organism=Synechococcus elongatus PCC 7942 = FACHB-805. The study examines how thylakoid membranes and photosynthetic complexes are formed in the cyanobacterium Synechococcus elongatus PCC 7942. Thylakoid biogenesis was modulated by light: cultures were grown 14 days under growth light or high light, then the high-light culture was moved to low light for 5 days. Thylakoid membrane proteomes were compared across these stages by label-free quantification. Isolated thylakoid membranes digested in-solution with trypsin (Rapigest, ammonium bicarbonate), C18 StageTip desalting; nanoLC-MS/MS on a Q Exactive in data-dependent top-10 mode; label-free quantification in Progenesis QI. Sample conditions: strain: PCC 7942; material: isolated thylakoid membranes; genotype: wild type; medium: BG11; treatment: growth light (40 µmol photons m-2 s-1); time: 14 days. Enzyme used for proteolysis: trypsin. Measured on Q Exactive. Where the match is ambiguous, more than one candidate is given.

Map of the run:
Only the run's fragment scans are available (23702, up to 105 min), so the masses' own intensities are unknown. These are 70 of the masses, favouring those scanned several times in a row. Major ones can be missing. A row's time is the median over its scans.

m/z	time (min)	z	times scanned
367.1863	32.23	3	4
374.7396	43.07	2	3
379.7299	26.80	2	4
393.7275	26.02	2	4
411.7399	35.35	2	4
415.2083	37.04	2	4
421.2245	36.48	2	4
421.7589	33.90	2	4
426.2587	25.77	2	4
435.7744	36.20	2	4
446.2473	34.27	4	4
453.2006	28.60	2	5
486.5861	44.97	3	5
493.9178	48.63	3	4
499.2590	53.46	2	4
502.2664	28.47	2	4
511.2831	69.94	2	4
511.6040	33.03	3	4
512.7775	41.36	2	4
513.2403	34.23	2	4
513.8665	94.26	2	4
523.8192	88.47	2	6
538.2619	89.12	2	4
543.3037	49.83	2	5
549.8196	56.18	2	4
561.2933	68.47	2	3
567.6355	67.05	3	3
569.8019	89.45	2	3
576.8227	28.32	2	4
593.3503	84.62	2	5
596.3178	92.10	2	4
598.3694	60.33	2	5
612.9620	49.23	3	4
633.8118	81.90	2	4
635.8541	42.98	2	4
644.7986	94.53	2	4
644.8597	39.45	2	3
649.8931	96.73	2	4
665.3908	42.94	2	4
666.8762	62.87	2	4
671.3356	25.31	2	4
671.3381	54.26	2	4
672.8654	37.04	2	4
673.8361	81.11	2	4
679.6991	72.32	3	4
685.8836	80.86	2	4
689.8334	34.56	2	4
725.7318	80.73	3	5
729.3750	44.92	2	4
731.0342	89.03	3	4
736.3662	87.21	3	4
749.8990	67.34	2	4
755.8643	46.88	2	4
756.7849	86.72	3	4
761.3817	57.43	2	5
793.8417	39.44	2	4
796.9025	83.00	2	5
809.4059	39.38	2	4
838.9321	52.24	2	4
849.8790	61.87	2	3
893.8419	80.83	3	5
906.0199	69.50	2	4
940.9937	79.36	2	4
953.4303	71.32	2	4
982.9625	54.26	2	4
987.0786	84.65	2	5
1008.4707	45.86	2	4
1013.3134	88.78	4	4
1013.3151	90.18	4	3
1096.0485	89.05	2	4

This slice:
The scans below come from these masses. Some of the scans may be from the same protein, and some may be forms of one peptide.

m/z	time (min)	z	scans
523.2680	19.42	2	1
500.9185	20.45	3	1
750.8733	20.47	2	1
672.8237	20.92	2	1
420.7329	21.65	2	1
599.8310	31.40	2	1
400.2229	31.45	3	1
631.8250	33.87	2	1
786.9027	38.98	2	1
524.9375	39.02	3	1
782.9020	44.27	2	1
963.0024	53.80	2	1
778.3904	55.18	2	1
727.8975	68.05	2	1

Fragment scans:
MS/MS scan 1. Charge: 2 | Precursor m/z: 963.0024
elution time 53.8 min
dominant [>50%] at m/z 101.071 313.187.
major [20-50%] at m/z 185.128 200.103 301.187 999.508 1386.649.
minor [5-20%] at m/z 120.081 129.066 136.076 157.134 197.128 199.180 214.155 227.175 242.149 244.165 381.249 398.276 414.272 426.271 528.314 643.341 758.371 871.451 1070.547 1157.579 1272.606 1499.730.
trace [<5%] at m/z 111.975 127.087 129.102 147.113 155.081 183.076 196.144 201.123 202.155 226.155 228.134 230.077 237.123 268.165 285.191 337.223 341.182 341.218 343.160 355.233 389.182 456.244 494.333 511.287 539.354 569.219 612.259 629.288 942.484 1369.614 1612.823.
Fragment annotation: no assignments
Best match: not identified

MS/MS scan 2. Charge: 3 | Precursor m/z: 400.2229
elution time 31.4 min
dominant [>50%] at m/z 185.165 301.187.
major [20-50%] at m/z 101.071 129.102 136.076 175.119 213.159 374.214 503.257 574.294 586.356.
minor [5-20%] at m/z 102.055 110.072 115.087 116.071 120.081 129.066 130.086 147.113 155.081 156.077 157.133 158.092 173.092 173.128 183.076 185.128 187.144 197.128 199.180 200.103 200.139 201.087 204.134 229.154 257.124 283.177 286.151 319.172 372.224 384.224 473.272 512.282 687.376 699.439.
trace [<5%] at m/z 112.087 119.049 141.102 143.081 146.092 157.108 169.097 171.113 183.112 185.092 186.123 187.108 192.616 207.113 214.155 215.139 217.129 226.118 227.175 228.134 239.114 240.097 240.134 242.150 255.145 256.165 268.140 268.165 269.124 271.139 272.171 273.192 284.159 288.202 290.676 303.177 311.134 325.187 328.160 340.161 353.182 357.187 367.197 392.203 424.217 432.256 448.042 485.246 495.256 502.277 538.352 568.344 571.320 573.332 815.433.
Fragment annotation: y1 (175.119) | y2 (303.177) | y3 (374.214) | y4 (503.257) | y5 (574.294) | y6 (687.376) | y7 (815.433) | b2 (185.128) | b3 (256.165) | b4 (384.224) | b5 (512.282) | y1-H2O (157.108) | y1-NH3 (158.092) | y2-NH3 (286.151) | y3-NH3 (357.187) | y4-H2O (485.246) | b4-NH3 (367.197) | b5-NH3 (495.256) | a2 (157.133) | int(AAQ) (271.139) | int(AQQ) (328.160) | imm. Q (101.071) | imm. E (102.055) | imm. R-NH3 (112.087)
Best match: IAAQQLAEAQR
Estimated probability: 0.99
From: ATP synthase subunit b' (atpF2, Q31RF4)
Probably co-isolated: VLITAPGK, 2+, precursor 399.76. Ions: y1 (147.113) | y2 (204.134) | b2 (213.159) | y3 (301.187) | y4 (372.224) | y5 (473.272) | y6 (586.356) | y7 (699.439)

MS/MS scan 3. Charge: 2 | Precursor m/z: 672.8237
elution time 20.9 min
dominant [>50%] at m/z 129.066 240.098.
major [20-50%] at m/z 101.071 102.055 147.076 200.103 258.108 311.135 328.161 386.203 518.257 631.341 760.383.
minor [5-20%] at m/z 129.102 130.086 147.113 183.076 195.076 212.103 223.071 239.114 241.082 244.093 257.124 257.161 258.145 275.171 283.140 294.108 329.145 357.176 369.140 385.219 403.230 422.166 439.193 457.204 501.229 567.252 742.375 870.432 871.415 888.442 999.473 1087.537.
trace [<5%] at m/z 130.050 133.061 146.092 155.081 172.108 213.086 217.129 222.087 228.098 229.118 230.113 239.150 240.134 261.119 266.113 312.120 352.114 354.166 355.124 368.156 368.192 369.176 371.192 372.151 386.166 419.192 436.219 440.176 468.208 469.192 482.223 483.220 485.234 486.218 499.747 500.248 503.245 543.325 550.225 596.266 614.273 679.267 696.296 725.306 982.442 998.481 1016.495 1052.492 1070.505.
Fragment annotation: y1 (147.113) | y2 (275.171) | y3 (403.230) | y4 (518.257) | y5 (631.341) | y6 (760.383) | y7 (888.442) | y8 (1016.495) | y9 (1087.537) | b2 (258.108) | b3 (329.145) | b4 (457.204) | y1-H2O (129.102) | y1-NH3 (130.086) | y2-H2O (257.161) | y2-NH3 (258.145) | y3-H2O (385.219) | y3-NH3 (386.203) | y4-H2O (500.248) | y4-NH3 (501.229) | y6-H2O (742.375) | y7-H2O (870.432) | y7-NH3 (871.415) | y8-H2O (998.481) | y8-NH3 (999.473) | y8-H2O++ (499.747) | y9-NH3 (1070.505) | b2-H2O (240.098) | b2-NH3 (241.082) | b3-H2O (311.135) | b3-NH3 (312.120) | b4-H2O (439.193) | b4-NH3 (440.176) | b5-H2O (567.252) | b6-H2O (696.296) | a1 (102.055) | a2 (230.113) | int(QA-CO) (172.108) | int(QA) (200.103) | int(ID) (229.118) | int(DQ) (244.093) | int(QQ) (257.124) | int(QAQ) (328.161) | int(IDQ) (357.176) | int(QQE-H2O) (368.156) | int(QEI) (371.192) | int(DQQ) (372.151) | int(QQE) (386.166) | int(IDQQ) (485.234) | int(QEID) (486.218) | imm. Q (101.071)
Best match: EQAQQEIDQQK
Estimated probability: 0.99
From: ATP synthase subunit b' (atpF2, Q31RF4)

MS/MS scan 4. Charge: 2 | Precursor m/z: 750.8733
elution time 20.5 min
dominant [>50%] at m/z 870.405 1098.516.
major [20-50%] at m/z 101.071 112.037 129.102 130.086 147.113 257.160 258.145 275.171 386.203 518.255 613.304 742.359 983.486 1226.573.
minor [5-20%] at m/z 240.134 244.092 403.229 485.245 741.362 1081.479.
Against scan 3, this peptide measures about 156.10 Da heavier. The peaks in common include that scan's y1, y2, y3 and y4. Moved by the same mass: that scan's b3 to 485.245 (b4 here), b4 to 613.304 (b5 here).
Fragment annotation: y1 (147.113) | y2 (275.171) | y3 (403.229) | y4 (518.255) | b4 (485.245) | b5 (613.304) | b6 (741.362) | b7 (870.405) | b8 (983.486) | b9 (1098.516) | b10 (1226.573) | y1-H2O (129.102) | y1-NH3 (130.086) | y2-H2O (257.160) | y2-NH3 (258.145) | y3-NH3 (386.203) | b9-NH3 (1081.479) | precursor-NH3++ (742.359) | int(DQ) (244.092) | imm. Q (101.071)
Best match: REQAQQEIDQQK
Estimated probability: 0.99
From: ATP synthase subunit b' (atpF2, Q31RF4)

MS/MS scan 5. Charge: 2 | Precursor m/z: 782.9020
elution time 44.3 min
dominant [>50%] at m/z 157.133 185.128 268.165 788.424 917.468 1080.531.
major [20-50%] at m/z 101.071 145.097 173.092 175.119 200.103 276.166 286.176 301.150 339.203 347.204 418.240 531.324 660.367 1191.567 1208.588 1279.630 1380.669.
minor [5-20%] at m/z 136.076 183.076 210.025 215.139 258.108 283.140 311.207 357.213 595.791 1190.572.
Fragment annotation: y1 (175.119) | y2 (276.166) | y3 (347.204) | y4 (418.240) | y5 (531.324) | y6 (660.367) | y7 (788.424) | y8 (917.468) | y9 (1080.531) | y10 (1208.588) | y11 (1279.630) | y12 (1380.669) | b2 (185.128) | b3 (286.176) | b4 (357.213) | y10-H2O (1190.572) | y10-NH3 (1191.567) | y10-H2O++ (595.791) | b3-H2O (268.165) | b4-H2O (339.203) | a2 (157.133) | int(TA-CO) (145.097) | int(TA) (173.092) | int(AQ) (200.103) | int(LT) (215.139) | int(EQ) (258.108) | int(TAQ-H2O) (283.140) | int(TAQ) (301.150) | imm. Q (101.071) | imm. Y (136.076)
Best match: ALTAQYEQELAATR
Estimated probability: 0.99
From: ATP synthase subunit b' (atpF2, Q31RF4)

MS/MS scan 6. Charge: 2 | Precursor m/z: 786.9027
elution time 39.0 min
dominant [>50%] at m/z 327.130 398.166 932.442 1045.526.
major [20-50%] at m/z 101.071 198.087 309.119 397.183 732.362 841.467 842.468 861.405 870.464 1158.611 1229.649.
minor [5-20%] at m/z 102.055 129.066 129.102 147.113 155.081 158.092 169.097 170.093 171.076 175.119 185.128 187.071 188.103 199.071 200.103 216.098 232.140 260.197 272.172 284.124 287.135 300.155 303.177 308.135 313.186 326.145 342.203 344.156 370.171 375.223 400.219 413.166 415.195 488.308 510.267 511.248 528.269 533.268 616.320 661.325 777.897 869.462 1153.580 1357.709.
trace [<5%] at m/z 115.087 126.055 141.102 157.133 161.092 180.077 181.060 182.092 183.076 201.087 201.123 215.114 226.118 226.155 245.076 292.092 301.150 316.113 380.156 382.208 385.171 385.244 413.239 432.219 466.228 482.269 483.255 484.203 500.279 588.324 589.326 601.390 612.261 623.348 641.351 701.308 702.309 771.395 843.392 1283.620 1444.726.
Fragment annotation: y1 (175.119) | y2 (232.140) | y3 (303.177) | y4 (432.219) | y5 (533.268) | y6 (661.325) | y7 (732.362) | y8 (861.405) | y9 (932.442) | y10 (1045.526) | y11 (1158.611) | y12 (1229.649) | y13 (1357.709) | y14 (1444.726) | b2 (216.098) | b3 (344.156) | b4 (415.195) | y1-NH3 (158.092) | y2-NH3 (215.114) | y8-H2O (843.392) | b2-H2O (198.087) | b2-NH3 (199.071) | b3-H2O (326.145) | b3-NH3 (327.130) | b4-H2O (397.183) | b4-NH3 (398.166) | b5-H2O (510.267) | b5-NH3 (511.248) | b6-H2O (623.348) | a1 (101.071) | a2 (188.103) | precursor-H2O++ (777.897) | int(AG) (129.066) | int(AL-CO) (157.133) | int(AE-H2O) (183.076) | int(AL) (185.128) | int(QA) (200.103) | int(AE) (201.087) | int(SQA) (287.135) | int(AQT) (301.150) | int(QAL) (313.186) | int(SQAL) (400.219) | imm. E (102.055)
Best match: QSQALIAEAQTEAGR
Estimated probability: 0.99
From: ATP synthase subunit b' (atpF2, Q31RF4)

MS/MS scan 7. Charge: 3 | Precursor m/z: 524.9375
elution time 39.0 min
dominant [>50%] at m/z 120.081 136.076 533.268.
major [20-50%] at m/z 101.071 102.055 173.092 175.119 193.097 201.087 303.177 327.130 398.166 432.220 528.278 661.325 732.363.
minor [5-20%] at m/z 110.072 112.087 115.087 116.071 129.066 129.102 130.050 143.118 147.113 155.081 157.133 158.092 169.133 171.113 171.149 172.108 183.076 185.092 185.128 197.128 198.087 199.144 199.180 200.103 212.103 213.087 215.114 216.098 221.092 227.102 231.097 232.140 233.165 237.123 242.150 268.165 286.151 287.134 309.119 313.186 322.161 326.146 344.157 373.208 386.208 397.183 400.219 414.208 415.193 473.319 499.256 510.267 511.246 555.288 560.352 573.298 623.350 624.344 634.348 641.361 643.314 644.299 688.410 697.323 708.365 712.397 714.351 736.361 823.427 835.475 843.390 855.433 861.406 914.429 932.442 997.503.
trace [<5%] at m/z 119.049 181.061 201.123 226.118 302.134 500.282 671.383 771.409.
Same neutral mass as scan 6, at another charge and at about the same time. The peaks in common include scan 6's y2, y3, y4, y5, y6, y7, y8 and y9.
Fragment annotation: y1 (175.119) | y2 (232.140) | y3 (303.177) | y4 (432.220) | y5 (533.268) | y6 (661.325) | y7 (732.363) | y8 (861.406) | y9 (932.442) | b2 (216.098) | b3 (344.157) | b4 (415.193) | b5 (528.278) | b6 (641.361) | b7 (712.397) | y1-NH3 (158.092) | y2-NH3 (215.114) | y3-NH3 (286.151) | y4-H2O (414.208) | y6-H2O (643.314) | y6-NH3 (644.299) | y6-H2O++ (322.161) | y7-H2O (714.351) | y8-H2O (843.390) | y9-H2O (914.429) | b2-H2O (198.087) | b3-H2O (326.146) | b3-NH3 (327.130) | b4-H2O (397.183) | b4-NH3 (398.166) | b5-H2O (510.267) | b5-NH3 (511.246) | b6-H2O (623.350) | b8-H2O (823.427) | a1 (101.071) | a5 (500.282) | int(AG) (129.066) | int(AL-CO) (157.133) | int(QA-CO) (172.108) | int(AE-CO) (173.092) | int(AE-H2O) (183.076) | int(AL) (185.128) | int(QA) (200.103) | int(AE) (201.087) | int(TE-H2O) (213.087) | int(TE) (231.097) | int(SQA) (287.134) | int(TEA) (302.134) | int(QAL) (313.186) | int(SQAL) (400.219) | imm. E (102.055) | imm. R-NH3 (112.087)
Best match: QSQALIAEAQTEAGR
Estimated probability: 0.99
From: ATP synthase subunit b' (atpF2, Q31RF4)

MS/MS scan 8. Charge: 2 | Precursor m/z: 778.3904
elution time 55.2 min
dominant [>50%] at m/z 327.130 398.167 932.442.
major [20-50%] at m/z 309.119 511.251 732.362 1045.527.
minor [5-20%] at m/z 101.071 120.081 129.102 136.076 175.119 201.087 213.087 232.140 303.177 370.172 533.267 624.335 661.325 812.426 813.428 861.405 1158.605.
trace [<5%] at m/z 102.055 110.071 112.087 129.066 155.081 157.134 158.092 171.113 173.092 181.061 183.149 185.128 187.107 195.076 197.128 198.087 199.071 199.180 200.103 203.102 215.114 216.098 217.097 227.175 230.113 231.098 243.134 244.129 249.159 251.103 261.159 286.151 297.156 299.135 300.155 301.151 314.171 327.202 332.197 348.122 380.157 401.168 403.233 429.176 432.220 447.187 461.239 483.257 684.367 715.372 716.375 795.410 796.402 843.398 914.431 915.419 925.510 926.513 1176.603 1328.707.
Relative to scan 7, the neutral mass is about 17.02 Da lighter. Shared peaks include that scan's y2, y3, y4, y5, y6, y7, y8 and y9. Shifted by that mass: scan 7's b2 to 199.071, b3 to 327.130, b4 to 398.167, b5 to 511.251, b6 to 624.335.
Fragment annotation: y1 (175.119) | y2 (232.140) | y3 (303.177) | y4 (432.220) | y5 (533.267) | y6 (661.325) | y7 (732.362) | y8 (861.405) | y9 (932.442) | y10 (1045.527) | y11 (1158.605) | b2 (199.071) | b3 (327.130) | b4 (398.167) | b5 (511.251) | b6 (624.335) | y1-NH3 (158.092) | y2-NH3 (215.114) | y3-NH3 (286.151) | y8-H2O (843.398) | y9-H2O (914.431) | y9-NH3 (915.419) | b2-H2O (181.061) | b3-H2O (309.119) | b4-H2O (380.157) | a3 (299.135) | a4 (370.172) | a5 (483.257) | int(AG) (129.066) | int(AL-CO) (157.134) | int(AE-CO) (173.092) | int(AL) (185.128) | int(SQ-H2O) (198.087) | int(LI-CO) (199.180) | int(QA) (200.103) | int(AE) (201.087) | int(TE-CO) (203.102) | int(TE-H2O) (213.087) | int(SQ) (216.098) | int(LI) (227.175) | int(QT) (230.113) | int(TE) (231.098) | int(AQT) (301.151) | int(IAE) (314.171) | imm. Q (101.071) | imm. E (102.055) | imm. R-NH3 (112.087)
Best match: [-17.0265]-QSQALIAEAQTEAGR
Estimated probability: 0.99
From: ATP synthase subunit b' (atpF2, Q31RF4)

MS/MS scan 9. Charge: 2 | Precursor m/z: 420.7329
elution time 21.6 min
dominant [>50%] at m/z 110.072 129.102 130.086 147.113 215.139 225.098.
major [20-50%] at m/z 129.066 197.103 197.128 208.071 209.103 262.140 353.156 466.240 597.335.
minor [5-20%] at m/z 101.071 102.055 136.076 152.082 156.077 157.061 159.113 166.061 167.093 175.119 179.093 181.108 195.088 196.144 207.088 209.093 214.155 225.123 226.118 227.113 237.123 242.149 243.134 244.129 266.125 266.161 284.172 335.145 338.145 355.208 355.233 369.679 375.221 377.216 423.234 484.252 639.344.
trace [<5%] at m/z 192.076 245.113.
Fragment annotation: y1 (147.113) | y2 (262.140) | y3 (375.221) | y6++ (377.216) | b2 (225.098) | b3 (353.156) | b4 (466.240) | y1-H2O (129.102) | y1-NH3 (130.086) | y2-H2O (244.129) | y2-NH3 (245.113) | b2-H2O (207.088) | b3-H2O (335.145) | a2 (197.103) | int(QI-CO) (214.155) | int(QI) (242.149) | int(HQ) (266.125) | int(QIL) (355.233) | imm. Q (101.071) | imm. H (110.072)
Best match: SHQILDK
Estimated probability: 0.99
From: ATP synthase subunit b' (atpF2, Q31RF4)

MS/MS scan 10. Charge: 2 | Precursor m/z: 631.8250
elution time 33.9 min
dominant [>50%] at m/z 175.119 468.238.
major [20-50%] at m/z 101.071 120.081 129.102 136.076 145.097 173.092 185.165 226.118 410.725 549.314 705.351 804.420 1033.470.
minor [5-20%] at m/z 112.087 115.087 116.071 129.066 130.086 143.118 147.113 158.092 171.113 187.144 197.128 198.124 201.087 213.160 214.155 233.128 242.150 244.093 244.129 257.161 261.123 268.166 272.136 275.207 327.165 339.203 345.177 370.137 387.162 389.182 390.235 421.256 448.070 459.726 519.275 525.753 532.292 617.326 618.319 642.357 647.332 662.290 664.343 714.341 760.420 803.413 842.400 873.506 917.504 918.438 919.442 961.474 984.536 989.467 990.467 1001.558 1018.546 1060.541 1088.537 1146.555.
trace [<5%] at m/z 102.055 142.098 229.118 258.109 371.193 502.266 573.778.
Fragment annotation: y1 (175.119) | y3 (421.256) | y4 (549.314) | y5 (664.343) | y6++ (410.725) | y7++ (468.238) | y8++ (525.753) | b2 (213.160) | b6 (714.341) | b7 (842.400) | b8 (989.467) | b9 (1088.537) | y1-NH3 (158.092) | y2-NH3 (257.161) | y4-NH3 (532.292) | y6-NH3 (803.413) | y7-NH3 (918.438) | y7-NH3++ (459.726) | y8-NH3 (1033.470) | y9-NH3 (1146.555) | y9-NH3++ (573.778) | a2 (185.165) | a8 (961.474) | a9 (1060.541) | int(LD) (229.118) | int(DQ) (244.093) | int(DR) (272.136) | int(DDR) (387.162) | imm. Q (101.071) | imm. R-NH3 (112.087) | imm. F (120.081) | y7-NH3 13C (919.442) | b8 13C (990.467)
Best match: VLDDRDQFVR
Estimated probability: 0.90
From: ATP synthase subunit b' (atpF2, Q31RF4)
Probably co-isolated: YPQLLQEDKK, 2+, precursor 631.34. Ions: y1 (147.113) | b2 (261.123) | y2 (275.207) | b3 (389.182) | y3 (390.235) | b4 (502.266) | y4 (519.275) | y5 (647.332) | y6 (760.420) | y7 (873.506) | y8 (1001.558)

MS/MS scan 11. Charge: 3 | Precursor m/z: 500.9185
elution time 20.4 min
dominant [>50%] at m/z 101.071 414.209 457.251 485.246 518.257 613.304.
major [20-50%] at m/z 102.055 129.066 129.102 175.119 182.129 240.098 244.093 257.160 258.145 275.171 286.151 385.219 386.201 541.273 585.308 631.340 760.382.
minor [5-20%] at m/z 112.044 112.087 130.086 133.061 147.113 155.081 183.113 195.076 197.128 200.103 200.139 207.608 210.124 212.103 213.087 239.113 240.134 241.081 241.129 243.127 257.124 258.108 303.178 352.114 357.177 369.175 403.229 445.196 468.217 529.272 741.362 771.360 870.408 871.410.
The same neutral mass as scan 4, at another charge and at about the same time. Shared peaks include scan 4's b4, b5, b6, b7, y1, y2, y3 and y4.
Fragment annotation: y1 (147.113) | y2 (275.171) | y3 (403.229) | y4 (518.257) | y5 (631.340) | y6 (760.382) | b2 (286.151) | b3 (414.209) | b3++ (207.608) | b4 (485.246) | b4++ (243.127) | b5 (613.304) | b6 (741.362) | b7 (870.408) | y1-H2O (129.102) | y1-NH3 (130.086) | y2-H2O (257.160) | y2-NH3 (258.145) | y3-H2O (385.219) | y3-NH3 (386.201) | y7-NH3 (871.410) | b4-NH3 (468.217) | a4 (457.251) | a5 (585.308) | int(QA) (200.103) | int(EQ-H2O) (240.098) | int(DQ) (244.093) | int(QQ) (257.124) | int(EQ) (258.108) | int(IDQ) (357.177) | imm. Q (101.071) | imm. E (102.055) | imm. R-NH3 (112.087)
Best match: REQAQQEIDQQK
Estimated probability: 0.99
From: ATP synthase subunit b' (atpF2, Q31RF4)

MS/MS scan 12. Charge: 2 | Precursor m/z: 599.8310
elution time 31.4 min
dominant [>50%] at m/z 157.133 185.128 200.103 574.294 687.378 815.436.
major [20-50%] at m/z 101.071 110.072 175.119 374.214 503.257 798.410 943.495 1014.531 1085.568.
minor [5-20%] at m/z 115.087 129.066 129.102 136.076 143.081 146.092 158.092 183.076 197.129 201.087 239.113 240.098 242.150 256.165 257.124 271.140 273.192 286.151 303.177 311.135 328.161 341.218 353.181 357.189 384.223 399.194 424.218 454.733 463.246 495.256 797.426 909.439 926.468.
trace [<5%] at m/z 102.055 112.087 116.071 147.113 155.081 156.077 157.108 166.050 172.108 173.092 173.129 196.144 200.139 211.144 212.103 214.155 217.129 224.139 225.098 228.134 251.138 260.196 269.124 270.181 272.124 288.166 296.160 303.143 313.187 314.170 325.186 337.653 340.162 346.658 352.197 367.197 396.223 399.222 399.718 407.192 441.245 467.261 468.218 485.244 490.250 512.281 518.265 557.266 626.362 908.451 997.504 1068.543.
Same neutral mass as scan 2, at another charge and at about the same time. Recurring here: that scan's b5, y1, y2, y3, y4, y5, y6 and y7.
Fragment annotation: y1 (175.119) | y2 (303.177) | y3 (374.214) | y4 (503.257) | y5 (574.294) | y6 (687.378) | y7 (815.436) | y8 (943.495) | y9 (1014.531) | y10 (1085.568) | b2 (185.128) | b3 (256.165) | b4 (384.223) | b5 (512.281) | y1-H2O (157.108) | y1-NH3 (158.092) | y2-NH3 (286.151) | y3-NH3 (357.189) | y4-H2O (485.244) | y5-NH3 (557.266) | y7-H2O (797.426) | y7-NH3 (798.410) | y8-NH3 (926.468) | y8-H2O++ (463.246) | y9-NH3 (997.504) | y10-NH3 (1068.543) | b4-NH3 (367.197) | b5-NH3 (495.256) | a2 (157.133) | int(AA-CO) (115.087) | int(AA) (143.081) | int(AQ-CO) (172.108) | int(AE-CO) (173.092) | int(AE-H2O) (183.076) | int(AQ) (200.103) | int(AE) (201.087) | int(QL-CO) (214.155) | int(QL) (242.150) | int(QQ) (257.124) | int(AAQ) (271.140) | int(AEA) (272.124) | int(LAE-H2O) (296.160) | int(QLA) (313.187) | int(LAE) (314.170) | int(AQQ) (328.161) | int(AQQL) (441.245) | imm. Q (101.071) | imm. E (102.055) | imm. R-NH3 (112.087)
Best match: IAAQQLAEAQR
Estimated probability: 0.99
From: ATP synthase subunit b' (atpF2, Q31RF4)

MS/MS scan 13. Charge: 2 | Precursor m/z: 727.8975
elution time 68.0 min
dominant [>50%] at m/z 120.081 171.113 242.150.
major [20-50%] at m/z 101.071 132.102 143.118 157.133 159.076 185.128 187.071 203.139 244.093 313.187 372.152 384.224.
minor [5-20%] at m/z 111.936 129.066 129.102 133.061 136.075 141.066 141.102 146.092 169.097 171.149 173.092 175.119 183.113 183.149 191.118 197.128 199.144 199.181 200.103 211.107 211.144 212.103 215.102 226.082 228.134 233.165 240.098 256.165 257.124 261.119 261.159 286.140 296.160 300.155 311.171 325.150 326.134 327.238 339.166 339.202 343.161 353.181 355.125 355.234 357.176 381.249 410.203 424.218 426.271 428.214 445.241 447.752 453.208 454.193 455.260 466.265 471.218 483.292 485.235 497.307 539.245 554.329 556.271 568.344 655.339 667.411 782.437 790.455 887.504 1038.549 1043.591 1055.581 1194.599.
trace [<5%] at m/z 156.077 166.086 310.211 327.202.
Fragment annotation: y1 (132.102) | y2 (203.139) | b2 (171.113) | b3 (242.150) | b4 (355.234) | b5 (483.292) | b6 (554.329) | b7 (667.411) | b8 (782.437) | b10 (1038.549) | y2-H2O (185.128) | y3-H2O (300.155) | y6-H2O (655.339) | b5-NH3 (466.265) | a2 (143.118) | a4 (327.238) | int(VDA) (286.140) | int(ALQ) (313.187) | int(QVD) (343.161) | int(LDQ) (357.176) | int(DQQ) (372.152) | int(ALQA) (384.224) | int(LQAL) (426.271) | int(QALD) (428.214) | int(DQQV) (471.218) | int(LDQQ) (485.235) | imm. Q (101.071)
Best match: AVALQALDQQVDAL
Estimated probability: 0.99
From: ATP synthase subunit b' (atpF2, Q31RF4)

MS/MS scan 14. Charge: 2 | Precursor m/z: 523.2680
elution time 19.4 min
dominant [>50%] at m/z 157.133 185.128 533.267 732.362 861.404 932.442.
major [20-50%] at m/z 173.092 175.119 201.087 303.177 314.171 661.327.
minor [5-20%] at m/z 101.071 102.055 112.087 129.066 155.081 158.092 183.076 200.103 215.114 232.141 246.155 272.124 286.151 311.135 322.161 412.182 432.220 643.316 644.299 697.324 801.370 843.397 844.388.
Compared with scan 7, the neutral mass is about 527.27 Da lighter. Recurring here: that scan's y2, y3, y4, y5, y6, y7, y8 and y9. Moved by the same mass: scan 7's b7 to 185.128 (b2 here).
Fragment annotation: y1 (175.119) | y2 (232.141) | y3 (303.177) | y4 (432.220) | y5 (533.267) | y6 (661.327) | y7 (732.362) | y8 (861.404) | y9 (932.442) | b2 (185.128) | b3 (314.171) | y1-NH3 (158.092) | y2-NH3 (215.114) | y3-NH3 (286.151) | y6-H2O (643.316) | y6-NH3 (644.299) | y6-H2O++ (322.161) | y8-H2O (843.397) | a2 (157.133) | int(AG) (129.066) | int(AE-CO) (173.092) | int(AE-H2O) (183.076) | int(AQ) (200.103) | int(AE) (201.087) | int(AEA) (272.124) | imm. Q (101.071) | imm. E (102.055) | imm. R-NH3 (112.087)
Best match: IAEAQTEAGR
Estimated probability: 0.99
From: ATP synthase subunit b' (atpF2, Q31RF4)

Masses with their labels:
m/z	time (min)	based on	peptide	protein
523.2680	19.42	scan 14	IAEAQTEAGR	atpF2
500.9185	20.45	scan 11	REQAQQEIDQQK	atpF2
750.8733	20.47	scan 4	REQAQQEIDQQK	atpF2
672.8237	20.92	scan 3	EQAQQEIDQQK	atpF2
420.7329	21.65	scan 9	SHQILDK	atpF2
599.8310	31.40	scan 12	IAAQQLAEAQR	atpF2
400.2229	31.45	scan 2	IAAQQLAEAQR	atpF2
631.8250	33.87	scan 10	VLDDRDQFVR	atpF2
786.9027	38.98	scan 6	QSQALIAEAQTEAGR	atpF2
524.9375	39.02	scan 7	QSQALIAEAQTEAGR	atpF2
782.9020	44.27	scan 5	ALTAQYEQELAATR	atpF2
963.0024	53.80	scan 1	unassigned	-
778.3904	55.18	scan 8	[-17.0265]-QSQALIAEAQTEAGR	atpF2
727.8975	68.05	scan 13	AVALQALDQQVDAL	atpF2

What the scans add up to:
- Scans 2, 3, 4, 5, 6, 7, 8, 9, 10, 11, 12, 13 and 14: 9 peptides of ATP synthase subunit b' (atpF2, Q31RF4). These scans cover residues 51-60, 75-88, 90-115 and 121-153 of its 158 residues.